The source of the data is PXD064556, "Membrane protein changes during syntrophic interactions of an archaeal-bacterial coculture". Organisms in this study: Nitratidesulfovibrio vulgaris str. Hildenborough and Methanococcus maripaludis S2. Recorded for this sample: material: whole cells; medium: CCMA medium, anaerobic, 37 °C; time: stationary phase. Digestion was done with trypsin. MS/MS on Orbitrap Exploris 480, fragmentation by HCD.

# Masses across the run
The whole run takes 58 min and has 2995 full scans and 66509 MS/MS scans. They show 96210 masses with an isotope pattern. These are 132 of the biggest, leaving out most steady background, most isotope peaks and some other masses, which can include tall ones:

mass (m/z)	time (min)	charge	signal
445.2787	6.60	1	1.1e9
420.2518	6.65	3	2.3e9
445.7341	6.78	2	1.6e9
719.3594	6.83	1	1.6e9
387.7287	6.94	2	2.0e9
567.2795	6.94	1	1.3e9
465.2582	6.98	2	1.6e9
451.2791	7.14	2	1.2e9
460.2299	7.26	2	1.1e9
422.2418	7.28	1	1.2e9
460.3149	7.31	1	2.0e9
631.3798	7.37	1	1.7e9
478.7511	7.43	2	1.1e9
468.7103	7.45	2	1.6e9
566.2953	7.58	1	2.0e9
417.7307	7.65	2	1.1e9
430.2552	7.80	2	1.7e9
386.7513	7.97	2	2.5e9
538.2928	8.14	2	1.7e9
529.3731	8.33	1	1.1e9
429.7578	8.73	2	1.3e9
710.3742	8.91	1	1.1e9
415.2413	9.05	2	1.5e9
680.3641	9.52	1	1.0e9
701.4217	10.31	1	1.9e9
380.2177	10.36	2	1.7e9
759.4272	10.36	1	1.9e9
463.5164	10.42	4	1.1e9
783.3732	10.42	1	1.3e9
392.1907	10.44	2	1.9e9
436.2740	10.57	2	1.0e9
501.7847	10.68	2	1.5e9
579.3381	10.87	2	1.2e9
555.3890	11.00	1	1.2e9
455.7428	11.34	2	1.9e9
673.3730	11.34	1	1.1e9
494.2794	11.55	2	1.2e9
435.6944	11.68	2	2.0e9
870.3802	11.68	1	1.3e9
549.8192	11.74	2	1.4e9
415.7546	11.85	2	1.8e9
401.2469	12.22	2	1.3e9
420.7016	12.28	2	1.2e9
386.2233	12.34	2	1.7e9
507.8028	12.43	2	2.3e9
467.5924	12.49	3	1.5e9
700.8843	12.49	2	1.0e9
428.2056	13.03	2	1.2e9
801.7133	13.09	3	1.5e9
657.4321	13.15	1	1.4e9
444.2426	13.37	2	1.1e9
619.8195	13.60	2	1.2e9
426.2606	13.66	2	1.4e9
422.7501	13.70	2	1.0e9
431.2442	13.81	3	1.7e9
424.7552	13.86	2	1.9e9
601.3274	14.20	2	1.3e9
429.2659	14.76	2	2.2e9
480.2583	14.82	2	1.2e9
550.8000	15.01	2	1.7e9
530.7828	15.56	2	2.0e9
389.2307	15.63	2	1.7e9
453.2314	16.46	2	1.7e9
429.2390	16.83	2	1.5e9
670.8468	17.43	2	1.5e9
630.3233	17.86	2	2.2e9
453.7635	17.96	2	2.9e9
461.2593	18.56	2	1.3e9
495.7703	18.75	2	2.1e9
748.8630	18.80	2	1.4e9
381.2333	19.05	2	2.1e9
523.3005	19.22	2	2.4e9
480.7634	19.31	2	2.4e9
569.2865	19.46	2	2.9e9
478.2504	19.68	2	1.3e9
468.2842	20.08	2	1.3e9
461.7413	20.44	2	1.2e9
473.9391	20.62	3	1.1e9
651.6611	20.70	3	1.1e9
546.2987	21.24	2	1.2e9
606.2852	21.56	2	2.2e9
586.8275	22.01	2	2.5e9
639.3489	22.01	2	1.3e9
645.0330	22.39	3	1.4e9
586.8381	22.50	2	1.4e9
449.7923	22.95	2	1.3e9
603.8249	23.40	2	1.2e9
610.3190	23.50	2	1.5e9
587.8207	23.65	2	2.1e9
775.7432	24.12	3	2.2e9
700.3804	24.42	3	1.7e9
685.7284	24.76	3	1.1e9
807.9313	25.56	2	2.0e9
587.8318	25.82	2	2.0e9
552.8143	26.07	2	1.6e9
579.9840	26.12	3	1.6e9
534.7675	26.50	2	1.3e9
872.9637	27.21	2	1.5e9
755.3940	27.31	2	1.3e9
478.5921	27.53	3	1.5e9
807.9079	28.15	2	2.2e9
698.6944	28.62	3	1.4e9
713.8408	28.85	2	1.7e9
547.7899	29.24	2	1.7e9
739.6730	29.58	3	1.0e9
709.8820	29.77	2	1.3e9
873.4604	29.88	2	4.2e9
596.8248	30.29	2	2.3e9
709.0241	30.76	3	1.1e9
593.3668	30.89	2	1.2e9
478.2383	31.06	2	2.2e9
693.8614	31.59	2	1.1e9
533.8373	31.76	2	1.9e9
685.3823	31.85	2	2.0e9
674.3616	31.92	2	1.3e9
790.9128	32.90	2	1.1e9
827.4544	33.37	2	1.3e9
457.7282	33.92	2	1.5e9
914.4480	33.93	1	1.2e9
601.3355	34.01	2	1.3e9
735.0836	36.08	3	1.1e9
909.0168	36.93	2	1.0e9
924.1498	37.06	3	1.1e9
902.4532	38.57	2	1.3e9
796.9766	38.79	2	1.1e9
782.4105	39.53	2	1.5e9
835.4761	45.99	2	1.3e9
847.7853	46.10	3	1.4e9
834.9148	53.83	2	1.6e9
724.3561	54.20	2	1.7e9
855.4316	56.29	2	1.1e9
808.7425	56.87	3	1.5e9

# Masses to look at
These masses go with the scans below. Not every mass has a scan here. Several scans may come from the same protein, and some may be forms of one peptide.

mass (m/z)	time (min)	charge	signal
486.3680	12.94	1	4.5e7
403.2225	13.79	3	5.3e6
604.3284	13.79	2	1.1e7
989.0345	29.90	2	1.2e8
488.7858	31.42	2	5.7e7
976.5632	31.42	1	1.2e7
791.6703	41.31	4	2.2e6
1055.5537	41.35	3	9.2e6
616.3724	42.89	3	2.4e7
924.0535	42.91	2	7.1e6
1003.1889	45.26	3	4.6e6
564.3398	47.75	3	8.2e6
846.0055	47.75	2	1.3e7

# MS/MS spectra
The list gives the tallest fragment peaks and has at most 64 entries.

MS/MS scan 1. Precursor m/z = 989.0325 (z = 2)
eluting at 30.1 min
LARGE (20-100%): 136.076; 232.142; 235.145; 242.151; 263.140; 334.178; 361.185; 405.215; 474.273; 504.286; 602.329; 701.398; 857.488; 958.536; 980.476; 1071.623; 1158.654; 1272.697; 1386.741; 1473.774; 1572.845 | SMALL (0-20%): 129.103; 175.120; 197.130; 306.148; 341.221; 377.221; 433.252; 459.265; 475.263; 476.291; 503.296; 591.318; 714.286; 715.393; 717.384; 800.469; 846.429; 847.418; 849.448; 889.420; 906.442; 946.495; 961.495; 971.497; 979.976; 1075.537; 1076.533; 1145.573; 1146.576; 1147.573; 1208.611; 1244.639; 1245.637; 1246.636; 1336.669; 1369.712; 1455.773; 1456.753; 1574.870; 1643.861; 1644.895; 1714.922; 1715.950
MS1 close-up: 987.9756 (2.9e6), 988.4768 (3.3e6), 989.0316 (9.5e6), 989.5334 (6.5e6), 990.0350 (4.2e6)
Identified fragments: 175.120: y1 +R, 232.142: y2 +G, 361.185: y3 +E, 474.273: y4 +L, 602.329: y5 +Q, 701.398: y6 +V, 800.469: y7 +V, 857.488: y8 +G, 958.536: y9 +T, 1071.623: y10 +I, 1158.654: y11 +S, 1272.697: y12 +N, 1386.741: y13 +N, 1473.774: y14 +S, 1572.845: y15 +V, 1714.922: y17 +AA, 263.140: b2 +YV, 334.178: b3 +A, 405.215: b4 +A, 504.286: b5 +V, 591.318: b6 +S, 906.442: b9 +NNS, 1369.712: y13-NH3, 1455.773: y14-H2O, 1456.753: y14-NH3, 849.448: y17-NH3^2+, 235.145: a2, 377.221: a4, 476.291: a5, 242.151: int(QL), 341.221: int(VQL), 136.076: imm(Y)
Rank 1: YVAAVSNNSITGVVQLEGR - 99%

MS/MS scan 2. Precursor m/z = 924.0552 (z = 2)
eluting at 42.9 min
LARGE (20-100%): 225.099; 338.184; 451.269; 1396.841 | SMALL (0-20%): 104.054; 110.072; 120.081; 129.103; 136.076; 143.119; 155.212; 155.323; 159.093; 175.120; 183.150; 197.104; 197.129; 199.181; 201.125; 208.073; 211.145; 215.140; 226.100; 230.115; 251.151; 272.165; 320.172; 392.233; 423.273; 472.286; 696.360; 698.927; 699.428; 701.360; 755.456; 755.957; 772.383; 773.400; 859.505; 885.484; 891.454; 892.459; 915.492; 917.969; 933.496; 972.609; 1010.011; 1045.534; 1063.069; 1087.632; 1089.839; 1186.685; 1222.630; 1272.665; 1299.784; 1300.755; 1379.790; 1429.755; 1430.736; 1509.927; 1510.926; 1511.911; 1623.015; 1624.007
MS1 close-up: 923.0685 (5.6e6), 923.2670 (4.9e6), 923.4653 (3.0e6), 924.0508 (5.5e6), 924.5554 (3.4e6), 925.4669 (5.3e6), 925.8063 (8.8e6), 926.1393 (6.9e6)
Identified fragments: 175.120: y1 +R, 972.609: y8, 1087.632: y9 +D, 1186.685: y10 +V, 1299.784: y11 +L, 1396.841: y12 +P, 698.927: y12^2+, 1509.927: y13 +I, 755.456: y13^2+, 1623.015: y14 +I, 225.099: b2 +SH, 338.184: b3 +I, 451.269: b4 +I, 320.172: b3-H2O, 197.104: a2, 423.273: a4, 183.150: int(IP-CO), 201.125: int(LS), 211.145: int(IP), 251.151: int(HI), 110.072: imm(H), 159.093: imm(W), 699.428: y12^2+ 13C, 755.957: y13^2+ 13C, 1510.926: y13 13C, 1624.007: y14 13C
Rank 1: SHIIPLVDLSLWLGKR - 99%

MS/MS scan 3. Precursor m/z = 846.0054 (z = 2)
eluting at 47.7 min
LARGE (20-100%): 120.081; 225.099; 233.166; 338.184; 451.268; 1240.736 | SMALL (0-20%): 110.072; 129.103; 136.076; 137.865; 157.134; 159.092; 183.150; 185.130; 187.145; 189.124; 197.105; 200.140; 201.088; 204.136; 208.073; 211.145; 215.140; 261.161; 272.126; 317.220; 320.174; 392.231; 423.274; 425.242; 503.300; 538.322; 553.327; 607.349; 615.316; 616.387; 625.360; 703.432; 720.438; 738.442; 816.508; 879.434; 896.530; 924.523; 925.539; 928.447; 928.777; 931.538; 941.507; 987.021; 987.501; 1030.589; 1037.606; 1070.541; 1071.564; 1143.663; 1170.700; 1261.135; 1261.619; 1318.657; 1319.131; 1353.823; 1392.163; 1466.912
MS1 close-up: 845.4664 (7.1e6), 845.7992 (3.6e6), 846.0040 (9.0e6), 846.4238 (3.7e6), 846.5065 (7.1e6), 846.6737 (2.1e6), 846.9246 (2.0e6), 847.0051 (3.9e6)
Against scan 2, this peptide measures about 156.10 Da lighter. Shared peaks include that scan's b2, b3 and b4. Moved by the same mass: scan 2's y8 to 816.508 (y7 here), y9 to 931.538 (y8 here), y10 to 1030.589 (y9 here), y12 to 1240.736 (y11 here), y13 to 1353.823 (y12 here).
Identified fragments: 204.136: y2 +GK, 317.220: y3 +L, 503.300: y4 +W, 616.387: y5 +L, 816.508: y7 +LS, 931.538: y8 +D, 1030.589: y9 +V, 1240.736: y11 +PL, 1353.823: y12 +I, 1466.912: y13 +I, 225.099: b2 +SH, 338.184: b3 +I, 451.268: b4 +I, 129.103: y1-H2O, 320.174: b3-H2O, 1170.700: b11-H2O, 197.105: a2, 423.274: a4, 183.150: int(IP-CO), 211.145: int(IP), 425.242: int(PLVD), 538.322: int(PLVDL), 625.360: int(PLVDLS), 110.072: imm(H), 159.092: imm(W)
Rank 1: SHIIPLVDLSLWLGK - 99%

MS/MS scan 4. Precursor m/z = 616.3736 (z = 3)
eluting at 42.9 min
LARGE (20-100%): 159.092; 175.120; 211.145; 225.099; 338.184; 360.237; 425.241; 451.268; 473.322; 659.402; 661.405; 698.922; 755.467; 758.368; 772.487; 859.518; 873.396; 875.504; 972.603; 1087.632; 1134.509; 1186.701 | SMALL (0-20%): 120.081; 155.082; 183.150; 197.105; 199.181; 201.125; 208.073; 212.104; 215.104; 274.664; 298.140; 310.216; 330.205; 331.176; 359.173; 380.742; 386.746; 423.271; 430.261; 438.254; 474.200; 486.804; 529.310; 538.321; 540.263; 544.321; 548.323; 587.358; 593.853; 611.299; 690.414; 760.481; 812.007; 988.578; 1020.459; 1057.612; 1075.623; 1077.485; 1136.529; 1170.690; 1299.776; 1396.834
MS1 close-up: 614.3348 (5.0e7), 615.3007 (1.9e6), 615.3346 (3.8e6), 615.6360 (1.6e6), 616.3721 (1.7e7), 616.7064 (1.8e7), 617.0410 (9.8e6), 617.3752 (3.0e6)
The same neutral mass as scan 2, in a different charge state and at about the same time. The peaks in common include scan 2's y1, y8, y9, y10, y11, y12, y12^2+ and y13^2+.
Identified fragments: 175.120: y1 +R, 360.237: y3 +GK, 473.322: y4 +L, 659.402: y5 +W, 330.205: y5^2+, 772.487: y6 +L, 386.746: y6^2+, 859.518: y7 +S, 430.261: y7^2+, 972.603: y8 +L, 486.804: y8^2+, 1087.632: y9 +D, 544.321: y9^2+, 1186.701: y10 +V, 593.853: y10^2+, 1299.776: y11 +L, 1396.834: y12 +P, 698.922: y12^2+, 755.467: y13^2+ +I, 812.007: y14^2+ +I, 587.358: y15^3+ +H, 225.099: b2 +SH, 338.184: b3 +I, 451.268: b4 +I, 548.323: b5 +P, 274.664: b5^2+, 661.405: b6 +L, 760.481: b7 +V, 380.742: b7^2+, 875.504: b8 +D, 438.254: b8^2+, 988.578: b9 +L, 1075.623: b10 +S, 690.414: y12-NH3^2+, 1057.612: b10-H2O, 529.310: b10-H2O^2+, 1170.690: b11-H2O, 197.105: a2, 423.271: a4, 183.150: int(IP-CO), 201.125: int(LS), 211.145: int(IP), 215.104: int(VD), 310.216: int(PLV), 425.241: int(PLVD), 159.092: imm(W)
Rank 1: SHIIPLVDLSLWLGKR - 99%

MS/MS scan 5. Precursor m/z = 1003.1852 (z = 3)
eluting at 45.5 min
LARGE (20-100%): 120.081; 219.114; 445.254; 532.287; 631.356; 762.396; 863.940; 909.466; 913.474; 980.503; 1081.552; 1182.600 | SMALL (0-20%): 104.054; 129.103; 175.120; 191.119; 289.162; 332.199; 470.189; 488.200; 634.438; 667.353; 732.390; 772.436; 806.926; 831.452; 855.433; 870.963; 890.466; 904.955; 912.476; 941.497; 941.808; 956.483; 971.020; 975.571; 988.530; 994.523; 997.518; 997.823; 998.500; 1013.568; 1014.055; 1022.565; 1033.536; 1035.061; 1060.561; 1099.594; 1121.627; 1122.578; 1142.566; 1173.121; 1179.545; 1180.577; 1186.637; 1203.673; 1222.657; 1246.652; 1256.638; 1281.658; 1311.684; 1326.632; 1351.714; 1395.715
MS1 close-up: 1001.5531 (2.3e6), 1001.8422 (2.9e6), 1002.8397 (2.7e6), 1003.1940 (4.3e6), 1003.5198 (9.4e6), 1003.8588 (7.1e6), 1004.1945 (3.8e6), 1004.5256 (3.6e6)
Identified fragments: 175.120: y1 +R, 289.162: y2 +N, 445.254: y4 +GV, 532.287: y5 +S, 631.356: y6 +V, 762.396: y7 +M, 980.503: y9 +AF, 1081.552: y10 +T, 1182.600: y11 +T, 1281.658: y12 +V, 1395.715: y13 +N, 488.200: b5, 909.466: b9, 1022.565: b10 +I, 1121.627: b11 +V, 1222.657: b12 +T, 1351.714: b13 +E, 806.926: b15^2+ +FN, 863.940: b16^2+ +N, 913.474: b17^2+ +V, 470.189: b5-H2O, 667.353: b13-H2O^2+, 855.433: b16-NH3^2+, 904.955: b17-NH3^2+, 1180.577: b22-NH3^2+, 997.518: prec-NH3^3+, 191.119: int(AF-CO), 219.114: int(AF), 104.054: imm(M), 120.081: imm(F)
Rank 1: AEGTEPPKVIVTEFNNVTTAFMVSGVNR - 99%

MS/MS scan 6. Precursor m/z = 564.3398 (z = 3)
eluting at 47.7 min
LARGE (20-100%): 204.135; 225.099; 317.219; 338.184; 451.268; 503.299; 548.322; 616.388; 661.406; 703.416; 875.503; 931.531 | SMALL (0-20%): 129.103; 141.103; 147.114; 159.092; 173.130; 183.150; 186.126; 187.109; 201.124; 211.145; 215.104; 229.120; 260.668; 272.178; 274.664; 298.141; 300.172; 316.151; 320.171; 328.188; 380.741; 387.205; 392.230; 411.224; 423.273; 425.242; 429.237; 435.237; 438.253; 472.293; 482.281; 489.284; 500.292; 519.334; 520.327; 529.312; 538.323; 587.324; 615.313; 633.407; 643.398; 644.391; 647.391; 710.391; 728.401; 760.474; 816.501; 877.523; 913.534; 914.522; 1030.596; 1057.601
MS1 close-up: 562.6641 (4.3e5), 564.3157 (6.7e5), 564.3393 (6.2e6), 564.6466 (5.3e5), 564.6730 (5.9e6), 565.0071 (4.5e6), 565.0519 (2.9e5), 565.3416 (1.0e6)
Same neutral mass as scan 3, at another charge and at about the same time. Shared peaks include that scan's b4, y2, y3, y4, y5, y7, y8 and y9.
Identified fragments: 147.114: y1 +K, 204.135: y2 +G, 317.219: y3 +L, 503.299: y4 +W, 616.388: y5 +L, 703.416: y6 +S, 816.501: y7 +L, 931.531: y8 +D, 1030.596: y9 +V, 225.099: b2 +SH, 338.184: b3 +I, 451.268: b4 +I, 548.322: b5 +P, 274.664: b5^2+, 661.406: b6 +L, 760.474: b7 +V, 380.741: b7^2+, 875.503: b8 +D, 438.253: b8^2+, 129.103: y1-H2O, 186.126: y2-H2O, 187.109: y2-NH3, 320.171: b3-H2O, 643.398: b6-H2O, 1057.601: b10-H2O, 529.312: b10-H2O^2+, 423.273: a4, 520.327: a5, 633.407: a6, 173.130: int(LS-CO), 183.150: int(IP-CO), 201.124: int(LS), 211.145: int(IP), 215.104: int(VD), 229.120: int(DL), 272.178: int(LW-CO), 298.141: int(DLS-H2O), 300.172: int(LW), 316.151: int(DLS), 328.188: int(LVD), 387.205: int(SLW), 425.242: int(PLVD), 429.237: int(DLSL), 500.292: int(LSLW), 538.323: int(PLVDL), 159.092: imm(W)
Rank 1: SHIIPLVDLSLWLGK - 99%

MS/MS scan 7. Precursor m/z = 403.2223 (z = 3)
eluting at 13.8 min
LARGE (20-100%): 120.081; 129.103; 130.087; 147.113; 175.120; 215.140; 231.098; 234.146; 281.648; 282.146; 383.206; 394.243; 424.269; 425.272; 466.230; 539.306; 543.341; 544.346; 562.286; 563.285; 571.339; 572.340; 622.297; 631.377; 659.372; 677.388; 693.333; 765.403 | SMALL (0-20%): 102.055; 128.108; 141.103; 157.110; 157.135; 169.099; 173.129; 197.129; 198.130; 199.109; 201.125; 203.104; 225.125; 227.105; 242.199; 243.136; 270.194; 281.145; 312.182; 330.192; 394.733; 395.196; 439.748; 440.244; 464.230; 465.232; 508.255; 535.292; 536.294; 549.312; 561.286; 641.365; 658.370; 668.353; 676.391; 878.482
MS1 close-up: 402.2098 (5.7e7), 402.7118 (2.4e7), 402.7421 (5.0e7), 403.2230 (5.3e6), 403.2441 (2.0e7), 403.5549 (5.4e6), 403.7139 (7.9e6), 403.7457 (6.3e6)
Identified fragments: 175.120: y1 +R, 312.182: y2 +H, 440.244: y3 +Q, 539.306: y4 +V, 668.353: y5 +E, 765.403: y6 +P, 383.206: y6^2+, 878.482: y7 +L, 439.748: y7^2+, 201.125: b2 +VT, 157.110: y1-H2O, 173.129: a2, 102.055: imm(E)
Rank 1: VTELPEVQHR - 99%
Probably co-isolated: RIPGFSK [z=2] - 147.113: y1, 234.146: y2, 270.194: b2, 424.269: b4, 535.292: y5, 571.339: b5, 658.370: b6

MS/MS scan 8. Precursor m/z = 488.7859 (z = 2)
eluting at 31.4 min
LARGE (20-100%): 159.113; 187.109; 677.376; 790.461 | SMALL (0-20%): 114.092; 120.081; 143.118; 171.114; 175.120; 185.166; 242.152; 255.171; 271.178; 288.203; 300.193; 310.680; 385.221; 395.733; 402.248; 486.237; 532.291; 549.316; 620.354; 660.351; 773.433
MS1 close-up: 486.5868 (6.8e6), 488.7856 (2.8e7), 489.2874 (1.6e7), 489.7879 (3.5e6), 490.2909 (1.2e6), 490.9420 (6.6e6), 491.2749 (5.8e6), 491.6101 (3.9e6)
Identified fragments: 175.120: y1 +R, 288.203: y2 +L, 402.248: y3 +N, 549.316: y4 +F, 620.354: y5 +A, 310.680: y5^2+, 677.376: y6 +G, 790.461: y7 +L, 395.733: y7^2+, 187.109: b2 +SV, 300.193: b3 +L, 271.178: y2-NH3, 385.221: y3-NH3, 532.291: y4-NH3, 660.351: y6-NH3, 773.433: y7-NH3, 159.113: a2, 143.118: int(LG-CO), 171.114: int(LG), 242.152: int(LGA), 120.081: imm(F)
Rank 1: SVLGAFNLR - 99%

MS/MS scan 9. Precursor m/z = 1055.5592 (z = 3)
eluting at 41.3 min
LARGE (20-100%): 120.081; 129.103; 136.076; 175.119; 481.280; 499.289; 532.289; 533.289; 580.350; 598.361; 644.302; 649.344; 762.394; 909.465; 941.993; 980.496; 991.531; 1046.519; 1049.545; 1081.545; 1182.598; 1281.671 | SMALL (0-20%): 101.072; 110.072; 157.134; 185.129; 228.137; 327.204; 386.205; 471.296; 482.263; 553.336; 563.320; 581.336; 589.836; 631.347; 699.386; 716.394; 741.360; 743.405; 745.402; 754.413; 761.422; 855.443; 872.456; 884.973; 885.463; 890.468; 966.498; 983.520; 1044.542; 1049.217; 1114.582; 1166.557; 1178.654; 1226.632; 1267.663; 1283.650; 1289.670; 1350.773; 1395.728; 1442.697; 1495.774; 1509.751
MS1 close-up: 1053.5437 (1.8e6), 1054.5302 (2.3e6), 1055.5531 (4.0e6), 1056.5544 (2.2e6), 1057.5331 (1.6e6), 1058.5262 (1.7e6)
Identified fragments: 175.119: y1 +R, 532.289: y5, 631.347: y6 +V, 762.394: y7 +M, 909.465: y8 +F, 980.496: y9 +A, 1081.545: y10 +T, 1182.598: y11 +T, 1281.671: y12 +V, 1395.728: y13 +N, 1509.751: y14 +N, 644.302: b6, 741.360: b7 +P, 966.498: b9 +PK, 533.289: b10^2+ +V, 1178.654: b11 +I, 589.836: b11^2+, 754.413: b14^2+ +VTE, 884.973: b16^2+ +FN, 941.993: b17^2+ +N, 991.531: b18^2+ +V, 1495.774: y28-NH3^2+, 745.402: b14-H2O^2+, 1049.217: prec-H2O^3+, 1049.545: prec-NH3^3+, 120.081: imm(F)
Rank 1: RAEGTEPPKVIVTEFNNVTTAFMVSGVNR selected as M+1 - 99%

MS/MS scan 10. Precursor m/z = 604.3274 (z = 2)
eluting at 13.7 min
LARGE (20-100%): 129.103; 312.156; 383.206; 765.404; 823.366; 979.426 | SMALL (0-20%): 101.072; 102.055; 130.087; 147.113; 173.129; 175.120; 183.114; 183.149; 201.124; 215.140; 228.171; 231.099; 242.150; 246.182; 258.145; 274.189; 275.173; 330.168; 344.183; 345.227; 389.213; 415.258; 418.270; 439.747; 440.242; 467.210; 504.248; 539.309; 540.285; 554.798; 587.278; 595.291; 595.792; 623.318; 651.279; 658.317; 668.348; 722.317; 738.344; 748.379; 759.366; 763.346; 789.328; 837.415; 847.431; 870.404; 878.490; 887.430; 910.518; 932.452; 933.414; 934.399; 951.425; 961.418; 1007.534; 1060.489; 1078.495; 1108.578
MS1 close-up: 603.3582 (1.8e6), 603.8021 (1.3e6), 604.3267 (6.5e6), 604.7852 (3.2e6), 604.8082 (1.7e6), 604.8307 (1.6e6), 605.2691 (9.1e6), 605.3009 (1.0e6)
The same neutral mass as scan 7, at another charge and at about the same time. Recurring here: that scan's y1, y3, y4, y5, y6, y6^2+, y7 and y7^2+.
Identified fragments: 175.120: y1 +R, 440.242: y3 +QH, 539.309: y4 +V, 668.348: y5 +E, 765.404: y6 +P, 383.206: y6^2+, 878.490: y7 +L, 439.747: y7^2+, 1007.534: y8 +E, 1108.578: y9 +T, 554.798: y9^2+, 201.124: b2 +VT, 330.168: b3 +E, 748.379: y6-NH3, 183.114: b2-H2O, 312.156: b3-H2O, 173.129: a2, 231.099: int(TE), 344.183: int(TEL), 101.072: imm(Q), 102.055: imm(E)
Rank 1: VTELPEVQHR - 99%
Probably co-isolated: SGLQTAM(+15.99)DDVR [z=2] - 258.145: b3, 274.189: y2, 651.279: y5, 722.317: y6, 823.366: y7, 951.425: y8

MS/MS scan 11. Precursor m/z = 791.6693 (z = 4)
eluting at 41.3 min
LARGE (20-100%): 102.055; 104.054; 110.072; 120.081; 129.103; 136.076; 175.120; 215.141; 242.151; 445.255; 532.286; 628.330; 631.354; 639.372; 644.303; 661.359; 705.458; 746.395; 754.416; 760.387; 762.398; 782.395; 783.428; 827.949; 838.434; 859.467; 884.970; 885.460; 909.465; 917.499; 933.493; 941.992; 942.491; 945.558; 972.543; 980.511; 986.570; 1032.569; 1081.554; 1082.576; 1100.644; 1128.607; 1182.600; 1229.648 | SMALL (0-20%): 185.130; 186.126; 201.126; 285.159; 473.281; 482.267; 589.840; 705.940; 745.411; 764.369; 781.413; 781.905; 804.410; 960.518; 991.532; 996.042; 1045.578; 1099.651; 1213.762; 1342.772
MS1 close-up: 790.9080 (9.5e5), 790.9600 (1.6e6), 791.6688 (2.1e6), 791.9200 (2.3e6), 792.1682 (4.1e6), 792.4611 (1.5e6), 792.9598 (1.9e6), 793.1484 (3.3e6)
Against scan 5, the neutral mass is about 156.11 Da heavier. The peaks in common include scan 5's y1, y4, y5, y6, y7, y9, y10 and y11. Moved by the same mass, divided by the ion's charge: scan 5's b5 to 644.303 (b6 here), b15^2+ to 884.970 (b16^2+ here), b16^2+ to 941.992 (b17^2+ here), b17^2+ to 991.532 (b18^2+ here).
Identified fragments: 175.120: y1 +R, 445.255: y4 +GVN, 532.286: y5 +S, 631.354: y6 +V, 762.398: y7 +M, 909.465: y8 +F, 980.511: y9 +A, 1081.554: y10 +T, 1182.600: y11 +T, 644.303: b6, 589.840: b11^2+, 639.372: b12^2+ +V, 754.416: b14^2+ +TE, 827.949: b15^2+ +F, 884.970: b16^2+ +N, 941.992: b17^2+ +N, 628.330: b17^3+, 991.532: b18^2+ +V, 661.359: b18^3+, 745.411: b14-H2O^2+, 201.126: int(VT), 102.055: imm(E), 104.054: imm(M), 120.081: imm(F), 942.491: b17^2+ 13C
Rank 1: RAEGTEPPKVIVTEFNNVTTAFMVSGVNR - 99%

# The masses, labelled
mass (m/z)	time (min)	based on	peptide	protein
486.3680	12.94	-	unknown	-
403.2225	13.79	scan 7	VTELPEVQHR	cheV-1
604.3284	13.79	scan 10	VTELPEVQHR	cheV-1
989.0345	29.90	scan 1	YVAAVSNNSITGVVQLEGR	cheV-1
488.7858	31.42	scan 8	SVLGAFNLR	cheV-1
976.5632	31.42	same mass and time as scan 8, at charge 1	SVLGAFNLR	cheV-1
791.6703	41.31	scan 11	RAEGTEPPKVIVTEFNNVTTAFMVSGVNR	cheV-1
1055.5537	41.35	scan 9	RAEGTEPPKVIVTEFNNVTTAFMVSGVNR selected as M+1	cheV-1
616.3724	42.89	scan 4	SHIIPLVDLSLWLGKR	cheV-1
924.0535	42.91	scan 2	SHIIPLVDLSLWLGKR	cheV-1
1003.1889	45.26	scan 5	AEGTEPPKVIVTEFNNVTTAFMVSGVNR	cheV-1
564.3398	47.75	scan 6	SHIIPLVDLSLWLGK	cheV-1
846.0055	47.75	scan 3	SHIIPLVDLSLWLGK	cheV-1

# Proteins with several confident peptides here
- Scans 1, 2, 3, 4, 5, 6, 7, 8, 9, 10 and 11: 7 peptides of Chemotaxis protein CheV (cheV-1, Q72G07, Nitratidesulfovibrio vulgaris). These scans cover residues 54-117 and 132-150 of its 317 residues.